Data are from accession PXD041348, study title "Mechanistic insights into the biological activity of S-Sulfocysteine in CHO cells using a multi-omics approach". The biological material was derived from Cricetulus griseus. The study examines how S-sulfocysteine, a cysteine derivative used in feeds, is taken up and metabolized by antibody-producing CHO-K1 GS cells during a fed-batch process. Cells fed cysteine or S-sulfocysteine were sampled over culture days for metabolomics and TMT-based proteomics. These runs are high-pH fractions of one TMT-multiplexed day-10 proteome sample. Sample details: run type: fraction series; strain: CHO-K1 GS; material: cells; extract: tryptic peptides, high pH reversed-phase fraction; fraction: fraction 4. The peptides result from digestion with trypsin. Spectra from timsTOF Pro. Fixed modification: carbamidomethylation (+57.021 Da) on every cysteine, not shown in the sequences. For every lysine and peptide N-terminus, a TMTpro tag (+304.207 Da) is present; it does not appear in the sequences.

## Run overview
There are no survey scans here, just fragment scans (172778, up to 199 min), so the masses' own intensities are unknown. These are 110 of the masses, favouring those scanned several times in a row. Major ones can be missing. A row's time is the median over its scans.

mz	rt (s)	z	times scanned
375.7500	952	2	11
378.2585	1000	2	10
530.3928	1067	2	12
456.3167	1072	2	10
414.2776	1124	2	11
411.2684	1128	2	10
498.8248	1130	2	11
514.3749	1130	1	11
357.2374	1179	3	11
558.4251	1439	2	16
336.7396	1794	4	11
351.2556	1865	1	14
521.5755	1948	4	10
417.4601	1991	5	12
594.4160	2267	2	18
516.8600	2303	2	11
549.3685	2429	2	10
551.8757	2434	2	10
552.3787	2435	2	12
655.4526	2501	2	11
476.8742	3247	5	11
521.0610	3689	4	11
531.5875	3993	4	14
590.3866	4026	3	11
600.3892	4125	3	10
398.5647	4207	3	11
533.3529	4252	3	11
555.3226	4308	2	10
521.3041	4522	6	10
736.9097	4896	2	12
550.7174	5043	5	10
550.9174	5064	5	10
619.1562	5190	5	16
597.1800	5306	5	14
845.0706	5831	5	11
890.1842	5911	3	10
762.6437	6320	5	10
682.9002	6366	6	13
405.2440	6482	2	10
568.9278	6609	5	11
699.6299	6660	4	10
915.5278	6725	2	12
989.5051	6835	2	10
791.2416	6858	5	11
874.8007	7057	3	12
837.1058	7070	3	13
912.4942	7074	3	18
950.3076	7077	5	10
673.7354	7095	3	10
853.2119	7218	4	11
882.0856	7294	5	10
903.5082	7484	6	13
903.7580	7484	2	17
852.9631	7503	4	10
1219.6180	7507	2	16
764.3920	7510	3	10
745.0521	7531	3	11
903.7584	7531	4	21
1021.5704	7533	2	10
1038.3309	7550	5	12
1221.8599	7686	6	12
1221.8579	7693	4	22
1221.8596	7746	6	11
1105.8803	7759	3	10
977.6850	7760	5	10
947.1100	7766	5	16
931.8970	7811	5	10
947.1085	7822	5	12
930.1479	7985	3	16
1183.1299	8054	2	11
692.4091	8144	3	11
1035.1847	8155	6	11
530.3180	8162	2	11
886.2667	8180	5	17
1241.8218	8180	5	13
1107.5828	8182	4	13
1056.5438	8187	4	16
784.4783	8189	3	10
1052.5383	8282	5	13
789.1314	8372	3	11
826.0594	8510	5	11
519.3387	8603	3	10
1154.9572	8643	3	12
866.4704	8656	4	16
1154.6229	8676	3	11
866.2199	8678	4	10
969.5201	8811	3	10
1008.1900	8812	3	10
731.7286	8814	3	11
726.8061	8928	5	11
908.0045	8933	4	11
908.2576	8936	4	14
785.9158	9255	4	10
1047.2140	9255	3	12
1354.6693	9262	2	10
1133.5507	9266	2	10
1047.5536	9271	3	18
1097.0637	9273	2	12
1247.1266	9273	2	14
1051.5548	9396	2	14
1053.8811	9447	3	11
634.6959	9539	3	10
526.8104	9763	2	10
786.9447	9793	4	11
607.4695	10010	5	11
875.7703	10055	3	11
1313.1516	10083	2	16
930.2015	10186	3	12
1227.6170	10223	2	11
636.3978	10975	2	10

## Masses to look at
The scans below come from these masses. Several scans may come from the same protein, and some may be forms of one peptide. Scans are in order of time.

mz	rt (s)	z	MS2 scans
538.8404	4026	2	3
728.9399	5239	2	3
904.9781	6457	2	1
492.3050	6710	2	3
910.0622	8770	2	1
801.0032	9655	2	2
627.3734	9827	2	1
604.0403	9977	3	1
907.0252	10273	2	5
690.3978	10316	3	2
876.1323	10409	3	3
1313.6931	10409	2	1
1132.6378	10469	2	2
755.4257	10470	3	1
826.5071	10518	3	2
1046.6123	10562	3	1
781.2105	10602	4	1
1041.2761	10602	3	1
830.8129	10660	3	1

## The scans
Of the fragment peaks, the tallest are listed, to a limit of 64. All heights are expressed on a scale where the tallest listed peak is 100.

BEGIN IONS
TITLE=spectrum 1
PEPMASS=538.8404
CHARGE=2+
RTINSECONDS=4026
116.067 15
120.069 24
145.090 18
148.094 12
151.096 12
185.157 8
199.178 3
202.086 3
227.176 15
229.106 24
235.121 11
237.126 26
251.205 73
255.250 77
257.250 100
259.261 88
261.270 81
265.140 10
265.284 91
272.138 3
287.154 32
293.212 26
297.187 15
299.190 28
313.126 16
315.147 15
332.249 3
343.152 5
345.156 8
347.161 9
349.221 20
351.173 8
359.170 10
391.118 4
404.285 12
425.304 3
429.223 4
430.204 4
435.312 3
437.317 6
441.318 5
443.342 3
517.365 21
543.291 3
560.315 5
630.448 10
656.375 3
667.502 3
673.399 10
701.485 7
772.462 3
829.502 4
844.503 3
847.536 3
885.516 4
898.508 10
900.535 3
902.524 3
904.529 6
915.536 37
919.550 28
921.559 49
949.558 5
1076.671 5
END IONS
Assigned peaks: y2-NH3 at 272.138, y3-NH3 at 359.170, b1 at 404.285, y4-H2O at 429.223, y4-NH3 at 430.204, b2 at 517.365, y5-NH3 at 543.291, y5 at 560.315, b3 at 630.448, y6-NH3 at 656.375, y6 at 673.399, b4 at 701.485, precursor at 1076.671
Shortlist:
* VILASNR - 90%
Protein: Protein transport protein Sec61 subunit alpha isoform X2 (Sec61a1, A0A8C2MAA1)

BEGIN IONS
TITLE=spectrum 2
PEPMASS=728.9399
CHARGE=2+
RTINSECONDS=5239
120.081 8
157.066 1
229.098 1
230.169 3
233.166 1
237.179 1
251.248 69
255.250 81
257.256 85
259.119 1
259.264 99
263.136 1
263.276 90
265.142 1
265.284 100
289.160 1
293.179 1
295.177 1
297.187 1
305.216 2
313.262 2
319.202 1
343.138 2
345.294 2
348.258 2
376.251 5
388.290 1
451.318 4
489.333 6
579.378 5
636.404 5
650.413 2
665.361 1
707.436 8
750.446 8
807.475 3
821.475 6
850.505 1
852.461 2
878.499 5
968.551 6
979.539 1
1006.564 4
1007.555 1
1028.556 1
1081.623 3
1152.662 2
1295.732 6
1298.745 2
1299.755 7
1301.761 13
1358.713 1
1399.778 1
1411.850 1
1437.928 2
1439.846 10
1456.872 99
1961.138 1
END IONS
Assigned peaks: Imm-F at 120.081, tag ion at 305.216, a1 at 348.258, b1 at 376.251, y1 at 451.318, b2 at 489.333, y2 at 579.378, b3 at 636.404, y3 at 650.413, y4 at 707.436, b4 at 750.446, b5 at 807.475, y5 at 821.475, a6 at 850.505, b6 at 878.499, y6 at 968.551, b7 at 1006.564, y7 at 1081.623, precursor at 1456.872
Shortlist:
* ALFNGAQK - 90%
Protein: Protein transport protein Sec61 subunit alpha isoform X2 (Sec61a1, A0A8C2MAA1)

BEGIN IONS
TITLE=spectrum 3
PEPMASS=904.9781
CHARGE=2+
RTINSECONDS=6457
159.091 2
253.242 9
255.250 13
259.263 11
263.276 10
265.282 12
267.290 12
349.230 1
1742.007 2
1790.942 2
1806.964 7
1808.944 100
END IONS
Assigned peaks: Imm-W at 159.091, precursor at 1808.944
Shortlist:
* LLGTWSDTSSGGPAR - 60%
Protein: Protein transport protein Sec61 subunit alpha isoform X2 (Sec61a1, A0A8C2MAA1), if the peptide is right

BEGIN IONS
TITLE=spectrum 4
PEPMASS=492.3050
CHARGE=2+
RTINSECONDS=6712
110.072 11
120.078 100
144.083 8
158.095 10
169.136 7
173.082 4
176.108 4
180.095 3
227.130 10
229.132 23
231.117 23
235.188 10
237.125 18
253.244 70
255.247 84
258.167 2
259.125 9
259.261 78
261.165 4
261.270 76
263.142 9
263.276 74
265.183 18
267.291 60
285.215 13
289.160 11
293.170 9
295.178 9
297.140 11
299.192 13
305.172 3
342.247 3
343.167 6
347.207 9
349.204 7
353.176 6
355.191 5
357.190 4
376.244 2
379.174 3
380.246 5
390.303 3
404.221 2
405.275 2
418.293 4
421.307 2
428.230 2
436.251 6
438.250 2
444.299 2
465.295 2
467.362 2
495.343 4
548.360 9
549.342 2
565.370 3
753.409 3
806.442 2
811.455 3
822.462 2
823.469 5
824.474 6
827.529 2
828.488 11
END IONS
Assigned peaks: -
Shortlist: none found

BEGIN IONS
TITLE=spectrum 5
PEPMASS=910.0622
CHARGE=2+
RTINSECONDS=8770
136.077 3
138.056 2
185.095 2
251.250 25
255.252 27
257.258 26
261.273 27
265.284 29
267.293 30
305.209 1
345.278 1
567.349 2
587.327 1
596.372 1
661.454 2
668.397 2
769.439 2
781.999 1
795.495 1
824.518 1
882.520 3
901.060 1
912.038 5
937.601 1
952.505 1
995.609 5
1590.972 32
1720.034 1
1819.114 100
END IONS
Assigned peaks: Imm-Y at 136.077, b2 at 567.349, y3 at 661.454, b3 at 668.397, b4 at 769.439, y4 at 824.518, b5 at 882.520, precursor-H2O++ at 901.060, y5 at 937.601, b6 at 995.609, b8 at 1590.972, precursor at 1819.114
Shortlist:
* YVTTLLYKPI - 99%
Protein: 5'-AMP-activated protein kinase subunit beta-1 (Prkab1, G3GU67)

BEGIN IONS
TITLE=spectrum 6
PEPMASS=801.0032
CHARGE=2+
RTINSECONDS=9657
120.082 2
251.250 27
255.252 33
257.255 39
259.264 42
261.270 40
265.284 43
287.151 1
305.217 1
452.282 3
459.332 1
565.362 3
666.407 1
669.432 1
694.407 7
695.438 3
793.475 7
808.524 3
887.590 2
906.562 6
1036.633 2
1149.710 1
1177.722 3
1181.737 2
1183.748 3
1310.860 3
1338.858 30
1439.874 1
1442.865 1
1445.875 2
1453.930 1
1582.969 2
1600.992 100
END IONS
Assigned peaks: Imm-F at 120.082, b1 at 452.282, b2 at 565.362, a3 at 666.407, b3 at 694.407, y3 at 695.438, b4 at 793.475, y4 at 808.524, b5 at 906.562, y6 at 1036.633, y7 at 1149.710, a6 at 1310.860, b6 at 1338.858, precursor at 1600.992
Shortlist:
* FLEVIKPF - 99%
Protein: Protein transport protein Sec61 subunit alpha isoform X2 (Sec61a1, A0A8C2MAA1)

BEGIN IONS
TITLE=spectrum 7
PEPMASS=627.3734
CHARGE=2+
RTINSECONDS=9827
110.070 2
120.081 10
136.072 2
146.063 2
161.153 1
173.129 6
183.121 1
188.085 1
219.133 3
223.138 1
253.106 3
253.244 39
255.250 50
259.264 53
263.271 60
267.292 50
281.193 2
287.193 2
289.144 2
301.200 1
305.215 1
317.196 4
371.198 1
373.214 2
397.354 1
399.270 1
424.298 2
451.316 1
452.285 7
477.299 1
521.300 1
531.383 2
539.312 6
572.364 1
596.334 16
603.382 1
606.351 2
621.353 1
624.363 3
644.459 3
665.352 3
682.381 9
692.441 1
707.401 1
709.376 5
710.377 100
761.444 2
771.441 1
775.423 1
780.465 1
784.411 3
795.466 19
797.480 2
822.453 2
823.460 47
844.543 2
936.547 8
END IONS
Assigned peaks: Imm-F at 120.081, y2 at 219.133, tag ion at 305.215, b1 at 452.285, b2-H2O at 521.300, b2 at 539.312, b3 at 596.334, a4 at 682.381, b4 at 710.377, a5 at 795.466, b5 at 823.460, b6 at 936.547
Shortlist:
* FSGNLLVSL - 99%
Protein: Protein transport protein Sec61 subunit alpha isoform X2 (Sec61a1, A0A8C2MAA1)

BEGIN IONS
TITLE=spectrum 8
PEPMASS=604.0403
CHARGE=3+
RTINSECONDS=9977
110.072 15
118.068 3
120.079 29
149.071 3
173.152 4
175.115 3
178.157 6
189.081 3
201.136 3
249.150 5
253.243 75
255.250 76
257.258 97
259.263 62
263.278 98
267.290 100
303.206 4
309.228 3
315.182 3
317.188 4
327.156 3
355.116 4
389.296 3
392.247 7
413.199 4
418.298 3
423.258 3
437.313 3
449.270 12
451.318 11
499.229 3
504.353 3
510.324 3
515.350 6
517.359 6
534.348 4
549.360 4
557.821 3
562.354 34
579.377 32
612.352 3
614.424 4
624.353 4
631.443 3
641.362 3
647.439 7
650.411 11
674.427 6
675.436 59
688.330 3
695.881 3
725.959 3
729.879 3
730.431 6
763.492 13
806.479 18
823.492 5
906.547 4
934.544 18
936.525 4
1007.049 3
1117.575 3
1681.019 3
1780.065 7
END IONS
Assigned peaks: b1 at 392.247, b2 at 449.270, y1 at 451.318, a3 at 534.348, b3 at 562.354, y3 at 579.377, a4 at 647.439, y4 at 650.411, b4 at 675.436, y5 at 763.492, b5 at 806.479, a6 at 906.547, b6 at 934.544
Shortlist:
* SGLIMQLLAGAK - 99%
Protein: Protein transport protein Sec61 subunit alpha isoform X2 (Sec61a1, A0A8C2MAA1)

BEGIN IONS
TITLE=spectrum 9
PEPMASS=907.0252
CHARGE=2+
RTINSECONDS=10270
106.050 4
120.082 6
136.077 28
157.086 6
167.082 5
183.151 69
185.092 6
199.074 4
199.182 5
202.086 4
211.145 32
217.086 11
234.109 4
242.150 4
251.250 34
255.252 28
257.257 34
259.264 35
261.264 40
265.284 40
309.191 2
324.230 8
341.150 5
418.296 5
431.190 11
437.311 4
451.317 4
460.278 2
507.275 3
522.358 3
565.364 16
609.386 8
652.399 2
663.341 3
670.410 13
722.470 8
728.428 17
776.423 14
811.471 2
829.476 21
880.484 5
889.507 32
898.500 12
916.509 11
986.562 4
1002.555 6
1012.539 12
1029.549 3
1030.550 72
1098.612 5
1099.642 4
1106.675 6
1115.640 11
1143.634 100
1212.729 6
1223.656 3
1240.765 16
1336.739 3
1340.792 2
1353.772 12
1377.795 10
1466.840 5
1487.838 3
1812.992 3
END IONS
Assigned peaks: y1 at 106.050, Imm-F at 120.082, Imm-Y at 136.077, int(IP) at 211.145, y2-NH3 at 217.086, y2 at 234.109, int(LQ) at 242.150, int(IPI) at 324.230, b1 at 418.296, int(IPII) at 437.311, y4 at 460.278, b2 at 565.364, y6-H2O at 652.399, y6 at 670.410, b3 at 728.428, b4-H2O at 811.471, b4 at 829.476, precursor-NH3++ at 898.500, b5 at 916.509, a6 at 1002.555, b6-H2O at 1012.539, b6 at 1030.550, a7 at 1115.640, b7 at 1143.634, b8-NH3 at 1223.656, b9-NH3 at 1336.739, b9 at 1353.772, b10 at 1466.840
Shortlist:
* LFYTSNIPIILQS - 99%
Protein: Protein transport protein Sec61 subunit alpha isoform X2 (Sec61a1, A0A8C2MAA1)

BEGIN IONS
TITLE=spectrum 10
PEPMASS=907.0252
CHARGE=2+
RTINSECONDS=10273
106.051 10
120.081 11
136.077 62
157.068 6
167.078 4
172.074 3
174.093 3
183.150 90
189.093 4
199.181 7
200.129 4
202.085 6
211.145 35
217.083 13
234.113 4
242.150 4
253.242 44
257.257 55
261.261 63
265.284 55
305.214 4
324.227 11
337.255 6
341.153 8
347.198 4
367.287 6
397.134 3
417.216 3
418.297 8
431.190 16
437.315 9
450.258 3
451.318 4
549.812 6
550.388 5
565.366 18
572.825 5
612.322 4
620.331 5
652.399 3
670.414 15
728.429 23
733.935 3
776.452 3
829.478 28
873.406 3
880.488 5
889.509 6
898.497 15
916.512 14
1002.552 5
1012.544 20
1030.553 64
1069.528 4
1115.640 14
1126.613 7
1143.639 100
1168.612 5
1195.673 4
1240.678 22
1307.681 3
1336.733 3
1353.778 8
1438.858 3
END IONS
Same precursor as scan 9 and at about the same time. Shared peaks include that scan's b4, b5, b6, b7, b9, y1, y2 and y6.
Assigned peaks: y1 at 106.051, Imm-F at 120.081, Imm-Y at 136.077, int(IP-CO) at 183.150, int(IP) at 211.145, y2-NH3 at 217.083, y2 at 234.113, int(LQ) at 242.150, tag ion at 305.214, int(IPI) at 324.227, y3 at 347.198, b1 at 418.297, int(IPII) at 437.315, b2 at 565.366, y6-H2O at 652.399, y6 at 670.414, b3 at 728.429, b4 at 829.478, b5 at 916.512, a6 at 1002.552, b6-H2O at 1012.544, b6 at 1030.553, a7 at 1115.640, b7-NH3 at 1126.613, b7 at 1143.639, b8 at 1240.678, b9-NH3 at 1336.733, b9 at 1353.778
Shortlist:
* LFYTSNIPIILQS - 99%
Protein: Protein transport protein Sec61 subunit alpha isoform X2 (Sec61a1, A0A8C2MAA1)

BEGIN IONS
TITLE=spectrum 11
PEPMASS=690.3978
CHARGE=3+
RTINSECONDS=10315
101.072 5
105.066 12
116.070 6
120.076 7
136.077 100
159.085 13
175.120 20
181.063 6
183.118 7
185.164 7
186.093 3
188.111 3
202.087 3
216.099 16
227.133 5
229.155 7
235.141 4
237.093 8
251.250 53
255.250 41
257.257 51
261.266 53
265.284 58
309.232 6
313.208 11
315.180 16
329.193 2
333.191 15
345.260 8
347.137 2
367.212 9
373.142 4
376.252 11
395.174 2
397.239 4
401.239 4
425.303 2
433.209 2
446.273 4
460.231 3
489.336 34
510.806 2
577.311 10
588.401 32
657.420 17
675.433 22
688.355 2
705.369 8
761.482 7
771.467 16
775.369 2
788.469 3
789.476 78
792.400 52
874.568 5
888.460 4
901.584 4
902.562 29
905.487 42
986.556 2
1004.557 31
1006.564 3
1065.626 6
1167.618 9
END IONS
Assigned peaks: Imm-Q at 101.072, Imm-Y at 136.077, y1 at 175.120, int(SQ) at 216.099, y3-H2O at 315.180, y3 at 333.191, int(SQM) at 347.137, b1 at 376.252, y4 at 446.273, b2 at 489.336, y5 at 577.311, b3 at 588.401, b4-H2O at 657.420, b4 at 675.433, y6-NH3 at 688.355, y6 at 705.369, a5 at 761.482, b5-H2O at 771.467, y7-NH3 at 775.369, b5 at 789.476, y7 at 792.400, a6 at 874.568, y8-NH3 at 888.460, b6 at 902.562, y8 at 905.487, y9-H2O at 986.556, y9 at 1004.557, b7 at 1065.626, y10 at 1167.618
Shortlist:
* ALVSNLYVISQMLSAR - 99%
Protein: Protein transport protein Sec61 subunit alpha isoform X2 (Sec61a1, A0A8C2MAA1)

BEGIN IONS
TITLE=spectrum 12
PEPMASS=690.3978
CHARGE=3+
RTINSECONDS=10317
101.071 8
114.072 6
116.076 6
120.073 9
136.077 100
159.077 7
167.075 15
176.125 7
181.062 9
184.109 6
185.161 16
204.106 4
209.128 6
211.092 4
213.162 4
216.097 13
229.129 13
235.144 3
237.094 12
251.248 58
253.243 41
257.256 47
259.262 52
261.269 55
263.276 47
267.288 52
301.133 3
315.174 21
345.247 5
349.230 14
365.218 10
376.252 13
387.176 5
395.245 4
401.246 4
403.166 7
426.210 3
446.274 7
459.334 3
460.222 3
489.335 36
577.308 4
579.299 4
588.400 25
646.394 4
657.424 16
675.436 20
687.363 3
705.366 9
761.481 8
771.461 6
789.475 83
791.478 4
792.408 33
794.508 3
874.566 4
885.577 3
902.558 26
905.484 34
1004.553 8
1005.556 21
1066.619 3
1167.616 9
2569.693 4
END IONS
Same precursor as scan 11 and at about the same time. Shared peaks include scan 11's b6, y4, y5, y6, y7, y8, y9 and y10.
Assigned peaks: Imm-Q at 101.071, Imm-Y at 136.077, int(SA) at 159.077, int(SQ) at 216.097, y2-NH3 at 229.129, y3-H2O at 315.174, b1 at 376.252, y4 at 446.274, int(ISQM) at 460.222, b2 at 489.335, y5 at 577.308, b3 at 588.400, b4-H2O at 657.424, b4 at 675.436, y6-H2O at 687.363, y6 at 705.366, a5 at 761.481, b5-H2O at 771.461, b5 at 789.475, y7 at 792.408, a6 at 874.566, b6 at 902.558, y8 at 905.484, y9 at 1004.553, y10 at 1167.616
Shortlist:
* ALVSNLYVISQMLSAR - 99%
Protein: Protein transport protein Sec61 subunit alpha isoform X2 (Sec61a1, A0A8C2MAA1)

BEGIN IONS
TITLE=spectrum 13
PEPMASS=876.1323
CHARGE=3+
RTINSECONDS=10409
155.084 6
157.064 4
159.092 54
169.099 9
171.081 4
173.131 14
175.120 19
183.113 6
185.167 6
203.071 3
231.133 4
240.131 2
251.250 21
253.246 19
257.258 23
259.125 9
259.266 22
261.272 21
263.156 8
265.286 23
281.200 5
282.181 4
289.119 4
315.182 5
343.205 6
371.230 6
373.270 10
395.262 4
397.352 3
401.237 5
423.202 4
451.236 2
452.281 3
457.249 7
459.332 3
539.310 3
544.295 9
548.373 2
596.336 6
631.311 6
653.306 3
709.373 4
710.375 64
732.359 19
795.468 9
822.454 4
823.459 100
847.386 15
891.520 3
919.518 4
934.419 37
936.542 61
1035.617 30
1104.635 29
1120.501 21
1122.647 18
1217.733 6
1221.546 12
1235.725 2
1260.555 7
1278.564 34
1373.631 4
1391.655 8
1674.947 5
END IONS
Compared with scan 7, this peptide measures about 1372.64 Da heavier. Shared peaks include that scan's b1, b2, b3, b4, b5 and b6.
Assigned peaks: Imm-W at 159.092, y1 at 175.120, y3 at 343.205, int(SLLG) at 371.230, b1 at 452.281, y5 at 457.249, b2 at 539.310, b3 at 596.336, y7 at 631.311, b4 at 710.375, y8 at 732.359, a5 at 795.468, b5 at 823.459, y9 at 847.386, b6-NH3 at 919.518, y10 at 934.419, b6 at 936.542, b7 at 1035.617, b8-H2O at 1104.635, y11 at 1120.501, b8 at 1122.647, y12 at 1221.546, b9 at 1235.725, y13-H2O at 1260.555, y13 at 1278.564, y14-H2O at 1373.631, y14 at 1391.655, b13-H2O at 1674.947
Shortlist:
* FSGNLLVSLLGTWSDTSSGGPAR - 99%
Protein: Protein transport protein Sec61 subunit alpha isoform X2 (Sec61a1, A0A8C2MAA1)

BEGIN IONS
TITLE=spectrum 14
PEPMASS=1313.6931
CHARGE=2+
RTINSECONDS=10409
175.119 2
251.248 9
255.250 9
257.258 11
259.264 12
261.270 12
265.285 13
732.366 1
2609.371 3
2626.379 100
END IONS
Assigned peaks: y1 at 175.119, y8 at 732.366, precursor at 2626.379
Shortlist:
* FSGNLLVSLLGTWSDTSSGGPAR - 60%
Protein: Protein transport protein Sec61 subunit alpha isoform X2 (Sec61a1, A0A8C2MAA1), if the peptide is right

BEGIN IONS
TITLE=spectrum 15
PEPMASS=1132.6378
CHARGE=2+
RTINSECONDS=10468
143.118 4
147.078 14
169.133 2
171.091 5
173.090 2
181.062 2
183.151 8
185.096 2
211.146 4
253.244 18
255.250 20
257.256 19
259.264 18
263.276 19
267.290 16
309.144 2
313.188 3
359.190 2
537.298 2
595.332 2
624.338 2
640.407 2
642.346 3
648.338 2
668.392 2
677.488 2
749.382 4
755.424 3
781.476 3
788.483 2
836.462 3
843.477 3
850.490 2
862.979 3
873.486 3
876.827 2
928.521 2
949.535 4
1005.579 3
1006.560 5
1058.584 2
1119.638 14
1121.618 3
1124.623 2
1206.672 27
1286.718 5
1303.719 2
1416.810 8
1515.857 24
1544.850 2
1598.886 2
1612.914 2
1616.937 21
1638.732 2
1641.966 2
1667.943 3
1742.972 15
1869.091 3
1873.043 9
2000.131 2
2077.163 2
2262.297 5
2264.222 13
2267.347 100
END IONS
Assigned peaks: y1 at 147.078, int(TSGL) at 359.190, y6 at 648.338, y7 at 749.382, b5 at 836.462, b6 at 949.535, b7 at 1006.560, y10 at 1058.584, b8 at 1119.638, b9 at 1206.672, b10 at 1303.719, b11 at 1416.810, b12 at 1515.857, b13-H2O at 1598.886, b13 at 1616.937, b15-H2O at 1742.972
Shortlist:
* GTLMELGISPIVTSGLIMQ - 99%
Protein: Protein transport protein Sec61 subunit alpha isoform X2 (Sec61a1, A0A8C2MAA1)

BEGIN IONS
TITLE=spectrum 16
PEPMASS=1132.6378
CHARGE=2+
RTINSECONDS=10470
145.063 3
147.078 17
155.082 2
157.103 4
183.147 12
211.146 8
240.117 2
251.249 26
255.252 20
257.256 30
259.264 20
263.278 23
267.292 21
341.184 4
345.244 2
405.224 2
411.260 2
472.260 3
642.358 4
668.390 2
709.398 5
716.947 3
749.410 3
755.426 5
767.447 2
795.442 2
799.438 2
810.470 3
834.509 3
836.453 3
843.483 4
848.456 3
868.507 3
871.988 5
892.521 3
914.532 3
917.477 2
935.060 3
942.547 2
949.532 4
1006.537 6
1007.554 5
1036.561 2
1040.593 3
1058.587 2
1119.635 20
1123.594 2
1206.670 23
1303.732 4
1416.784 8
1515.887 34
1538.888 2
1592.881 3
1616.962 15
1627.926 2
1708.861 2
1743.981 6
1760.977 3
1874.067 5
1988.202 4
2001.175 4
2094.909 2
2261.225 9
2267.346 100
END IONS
Same precursor as scan 15 and at about the same time. Shared peaks include scan 15's b7, b8, b9, b10, b11, b12, y1 and y10.
Assigned peaks: y1 at 147.078, int(ISPI) at 411.260, b5 at 836.453, y8 at 848.456, b6 at 949.532, b7 at 1006.537, y10-H2O at 1040.593, y10 at 1058.587, b8 at 1119.635, b9 at 1206.670, b10 at 1303.732, b11 at 1416.784, b12 at 1515.887, b15 at 1760.977, b16 at 1874.067
Shortlist:
* GTLMELGISPIVTSGLIMQ - 99%
Protein: Protein transport protein Sec61 subunit alpha isoform X2 (Sec61a1, A0A8C2MAA1)

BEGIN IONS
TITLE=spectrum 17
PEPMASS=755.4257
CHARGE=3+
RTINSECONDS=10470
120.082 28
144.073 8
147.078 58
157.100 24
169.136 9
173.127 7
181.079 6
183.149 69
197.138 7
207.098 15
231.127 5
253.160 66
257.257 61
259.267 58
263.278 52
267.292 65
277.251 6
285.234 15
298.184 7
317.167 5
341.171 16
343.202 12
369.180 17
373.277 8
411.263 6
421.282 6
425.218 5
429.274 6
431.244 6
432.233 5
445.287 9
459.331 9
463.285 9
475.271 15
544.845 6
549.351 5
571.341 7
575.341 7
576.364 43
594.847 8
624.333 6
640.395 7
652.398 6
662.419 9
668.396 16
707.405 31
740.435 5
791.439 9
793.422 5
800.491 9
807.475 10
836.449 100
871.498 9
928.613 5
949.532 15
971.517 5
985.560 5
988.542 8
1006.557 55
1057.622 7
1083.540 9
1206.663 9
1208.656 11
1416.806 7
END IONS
Same neutral mass as scan 15, at another charge and at about the same time. The peaks in common include scan 15's b5, b6, b7, b9, b11 and y1.
Assigned peaks: y1 at 147.078, b2 at 463.285, b3 at 576.364, b4 at 707.405, b5 at 836.449, b6 at 949.532, b7-H2O at 988.542, b7 at 1006.557, b9 at 1206.663, b11 at 1416.806
Shortlist:
* GTLMELGISPIVTSGLIMQ - 99%
Protein: Protein transport protein Sec61 subunit alpha isoform X2 (Sec61a1, A0A8C2MAA1)

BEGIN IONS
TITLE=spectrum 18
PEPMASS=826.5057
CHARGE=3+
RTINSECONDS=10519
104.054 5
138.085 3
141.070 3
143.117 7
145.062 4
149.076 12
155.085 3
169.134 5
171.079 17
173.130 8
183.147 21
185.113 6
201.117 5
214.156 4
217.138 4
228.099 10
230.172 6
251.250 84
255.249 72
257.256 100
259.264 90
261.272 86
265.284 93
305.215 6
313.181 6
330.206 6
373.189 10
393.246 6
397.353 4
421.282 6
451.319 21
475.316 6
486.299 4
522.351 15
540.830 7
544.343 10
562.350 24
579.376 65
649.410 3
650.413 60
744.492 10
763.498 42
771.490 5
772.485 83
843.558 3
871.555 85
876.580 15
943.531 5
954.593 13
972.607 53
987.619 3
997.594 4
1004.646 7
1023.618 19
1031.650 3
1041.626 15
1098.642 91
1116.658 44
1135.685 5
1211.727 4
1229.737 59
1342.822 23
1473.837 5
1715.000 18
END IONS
Relative to scan 8, this peptide measures about 667.40 Da heavier. Recurring here: that scan's y1, y3, y4 and y5. Moved by the same mass: that scan's b2 to 1116.658 (b9 here), b3 to 1229.737 (b10 here), b4 to 1342.822 (b11 here).
Assigned peaks: Imm-M at 104.054, int(SG) at 145.062, tag ion at 305.215, int(IMQ) at 373.189, y1 at 451.319, b2 at 475.316, y2 at 522.351, b3-H2O at 544.343, b3 at 562.350, y3 at 579.376, y4 at 650.413, a5 at 744.492, y5 at 763.498, b5 at 772.485, a6 at 843.558, b6 at 871.555, y6 at 876.580, b7-H2O at 954.593, b7 at 972.607, y7-NH3 at 987.619, y7 at 1004.646, b8-H2O at 1041.626, b9-H2O at 1098.642, b9 at 1116.658, y8 at 1135.685, b10-H2O at 1211.727, b10 at 1229.737, b11 at 1342.822, b14 at 1715.000
Shortlist:
* GISPIVTSGLIMQLLAGAK - 99%
Protein: Protein transport protein Sec61 subunit alpha isoform X2 (Sec61a1, A0A8C2MAA1)

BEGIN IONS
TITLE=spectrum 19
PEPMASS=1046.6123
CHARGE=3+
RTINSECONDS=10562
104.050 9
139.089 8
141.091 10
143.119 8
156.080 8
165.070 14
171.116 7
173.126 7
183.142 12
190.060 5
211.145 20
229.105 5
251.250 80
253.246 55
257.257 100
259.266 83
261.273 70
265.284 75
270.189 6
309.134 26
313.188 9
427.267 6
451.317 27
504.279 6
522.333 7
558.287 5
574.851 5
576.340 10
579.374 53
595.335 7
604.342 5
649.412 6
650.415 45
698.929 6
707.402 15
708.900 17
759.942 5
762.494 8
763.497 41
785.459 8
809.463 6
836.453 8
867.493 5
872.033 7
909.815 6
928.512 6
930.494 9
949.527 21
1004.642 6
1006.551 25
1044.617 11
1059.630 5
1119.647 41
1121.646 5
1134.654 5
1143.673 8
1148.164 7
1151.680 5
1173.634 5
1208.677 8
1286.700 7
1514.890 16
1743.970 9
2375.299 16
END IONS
Relative to scan 18, this peptide measures about 660.32 Da heavier. Shared peaks include scan 18's y1, y3, y4, y5 and y7. Moved by the same mass: that scan's b14 to 2375.299 (b20 here).
Assigned peaks: Imm-M at 104.050, int(LAGA) at 313.188, y1 at 451.317, y8++ at 576.340, y3 at 579.374, y4 at 650.415, b4 at 707.402, y5 at 763.497, b5 at 836.453, b6 at 949.527, y7 at 1004.642, b7 at 1006.551, b8 at 1119.647, y8-NH3 at 1134.654, y8 at 1151.680, b20 at 2375.299
Shortlist:
* GTLMELGISPIVTSGLIM(+15.99)QLLAGAK - 90%
Protein: Protein transport protein Sec61 subunit alpha isoform X2 (Sec61a1, A0A8C2MAA1)

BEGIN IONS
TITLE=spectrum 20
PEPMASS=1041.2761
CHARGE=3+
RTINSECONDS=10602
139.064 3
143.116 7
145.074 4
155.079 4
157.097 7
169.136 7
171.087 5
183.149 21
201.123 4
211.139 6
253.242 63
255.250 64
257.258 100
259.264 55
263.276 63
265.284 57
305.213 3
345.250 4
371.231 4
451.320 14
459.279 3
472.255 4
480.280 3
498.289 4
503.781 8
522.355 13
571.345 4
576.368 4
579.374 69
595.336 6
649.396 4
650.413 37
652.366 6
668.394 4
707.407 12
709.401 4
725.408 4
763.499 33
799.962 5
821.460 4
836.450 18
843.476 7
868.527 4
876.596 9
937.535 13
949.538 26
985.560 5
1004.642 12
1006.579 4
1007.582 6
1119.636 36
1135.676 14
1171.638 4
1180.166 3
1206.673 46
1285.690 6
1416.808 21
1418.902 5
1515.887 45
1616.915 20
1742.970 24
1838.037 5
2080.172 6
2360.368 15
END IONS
Compared with scan 19, this peptide measures about 16.01 Da lighter. Recurring here: scan 19's b5, b6, b8, y1, y3, y4, y5 and y7. Moved by the same mass: scan 19's y8 to 1135.676.
Assigned peaks: int(IS) at 201.123, tag ion at 305.213, int(LGIS) at 371.231, y1 at 451.320, int(PIVTS) at 498.289, y2 at 522.355, b3 at 576.368, y3 at 579.374, y4 at 650.413, b4 at 707.407, y5 at 763.499, b5 at 836.450, y6 at 876.596, b6 at 949.538, y7 at 1004.642, b8 at 1119.636, y8 at 1135.676, b9 at 1206.673, b10-H2O at 1285.690, b11 at 1416.808, b12 at 1515.887, b13 at 1616.915, b15-H2O at 1742.970
Shortlist:
* GTLMELGISPIVTSGLIMQLLAGAK - 99%
Protein: Protein transport protein Sec61 subunit alpha isoform X2 (Sec61a1, A0A8C2MAA1)

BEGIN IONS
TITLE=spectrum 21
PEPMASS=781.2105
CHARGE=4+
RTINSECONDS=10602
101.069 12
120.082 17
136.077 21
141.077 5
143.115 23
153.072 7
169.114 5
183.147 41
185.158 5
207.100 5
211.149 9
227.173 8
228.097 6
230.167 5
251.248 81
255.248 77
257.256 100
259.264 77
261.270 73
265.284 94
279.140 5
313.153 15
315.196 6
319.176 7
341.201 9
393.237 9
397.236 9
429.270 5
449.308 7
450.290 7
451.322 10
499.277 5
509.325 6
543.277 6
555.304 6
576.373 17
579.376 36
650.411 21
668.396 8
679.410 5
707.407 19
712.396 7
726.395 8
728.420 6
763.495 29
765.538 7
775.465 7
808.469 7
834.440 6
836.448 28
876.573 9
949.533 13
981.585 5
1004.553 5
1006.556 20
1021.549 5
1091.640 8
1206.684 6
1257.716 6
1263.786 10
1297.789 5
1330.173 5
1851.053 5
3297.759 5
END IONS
Same neutral mass as scan 20, in a different charge state and at about the same time. The peaks in common include that scan's b4, b5, b6, b9, y1, y3, y4 and y5.
Assigned peaks: y1 at 451.322, b3 at 576.373, y3 at 579.376, y4 at 650.411, a4 at 679.410, b4 at 707.407, y5 at 763.495, b5 at 836.448, y6 at 876.573, b6 at 949.533, b7 at 1006.556, b9 at 1206.684
Shortlist:
* GTLMELGISPIVTSGLIMQLLAGAK - 90%
Protein: Protein transport protein Sec61 subunit alpha isoform X2 (Sec61a1, A0A8C2MAA1)

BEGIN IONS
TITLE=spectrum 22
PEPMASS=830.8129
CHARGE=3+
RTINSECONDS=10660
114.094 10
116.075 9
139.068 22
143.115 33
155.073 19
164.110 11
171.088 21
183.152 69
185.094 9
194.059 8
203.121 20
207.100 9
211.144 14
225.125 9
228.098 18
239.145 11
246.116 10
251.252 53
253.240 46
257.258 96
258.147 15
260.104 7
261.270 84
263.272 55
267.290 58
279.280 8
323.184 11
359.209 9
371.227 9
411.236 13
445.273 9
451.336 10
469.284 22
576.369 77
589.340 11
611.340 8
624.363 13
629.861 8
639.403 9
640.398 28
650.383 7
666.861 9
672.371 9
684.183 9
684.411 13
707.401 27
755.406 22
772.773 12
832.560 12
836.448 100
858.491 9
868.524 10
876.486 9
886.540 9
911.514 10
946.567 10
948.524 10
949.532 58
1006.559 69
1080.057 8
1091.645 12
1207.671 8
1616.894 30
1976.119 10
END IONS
Relative to scan 15, this peptide measures about 226.16 Da heavier. Shared peaks include scan 15's b5, b6 and b7.
Assigned peaks: int(LGIS) at 371.227, b2-H2O at 445.273, b3 at 576.369, b4 at 707.401, b5 at 836.448, b6 at 949.532, b7 at 1006.559, b13 at 1616.894
Shortlist:
* GTLMELGISPIVTSGLIMQLL - 80%
Protein: Protein transport protein Sec61 subunit alpha isoform X2 (Sec61a1, A0A8C2MAA1), if the peptide is right

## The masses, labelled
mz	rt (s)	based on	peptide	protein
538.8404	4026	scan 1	VILASNR	Sec61a1
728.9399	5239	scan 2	ALFNGAQK	Sec61a1
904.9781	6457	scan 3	LLGTWSDTSSGGPAR (uncertain)	Sec61a1, if the peptide is right
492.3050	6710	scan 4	unlabelled	-
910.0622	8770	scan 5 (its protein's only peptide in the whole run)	YVTTLLYKPI	Prkab1 (rests on one peptide)
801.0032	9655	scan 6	FLEVIKPF	Sec61a1
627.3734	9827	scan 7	FSGNLLVSL	Sec61a1
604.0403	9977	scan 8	SGLIMQLLAGAK	Sec61a1
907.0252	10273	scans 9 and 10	LFYTSNIPIILQS	Sec61a1
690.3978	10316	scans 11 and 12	ALVSNLYVISQMLSAR	Sec61a1
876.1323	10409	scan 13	FSGNLLVSLLGTWSDTSSGGPAR	Sec61a1
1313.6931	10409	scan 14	FSGNLLVSLLGTWSDTSSGGPAR (uncertain)	Sec61a1, if the peptide is right
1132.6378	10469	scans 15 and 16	GTLMELGISPIVTSGLIMQ	Sec61a1
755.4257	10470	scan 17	GTLMELGISPIVTSGLIMQ	Sec61a1
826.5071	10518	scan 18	GISPIVTSGLIMQLLAGAK	Sec61a1
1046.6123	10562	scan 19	GTLMELGISPIVTSGLIM(+15.99)QLLAGAK	Sec61a1
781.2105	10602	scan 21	GTLMELGISPIVTSGLIMQLLAGAK	Sec61a1
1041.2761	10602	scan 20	GTLMELGISPIVTSGLIMQLLAGAK	Sec61a1
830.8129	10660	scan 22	GTLMELGISPIVTSGLIMQLL (uncertain)	Sec61a1, if the peptide is right

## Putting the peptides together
- Scans 1, 2, 6, 7, 8, 9, 10, 11, 12, 13, 15, 16, 17, 18, 19, 20 and 21: 11 peptides of Protein transport protein Sec61 subunit alpha isoform X2 (Sec61a1, A0A8C2MAA1). These scans cover residues 5-12, 67-98, 110-117 and 283-334 of its 476 residues. Scans 3, 14 and 22 may belong here too.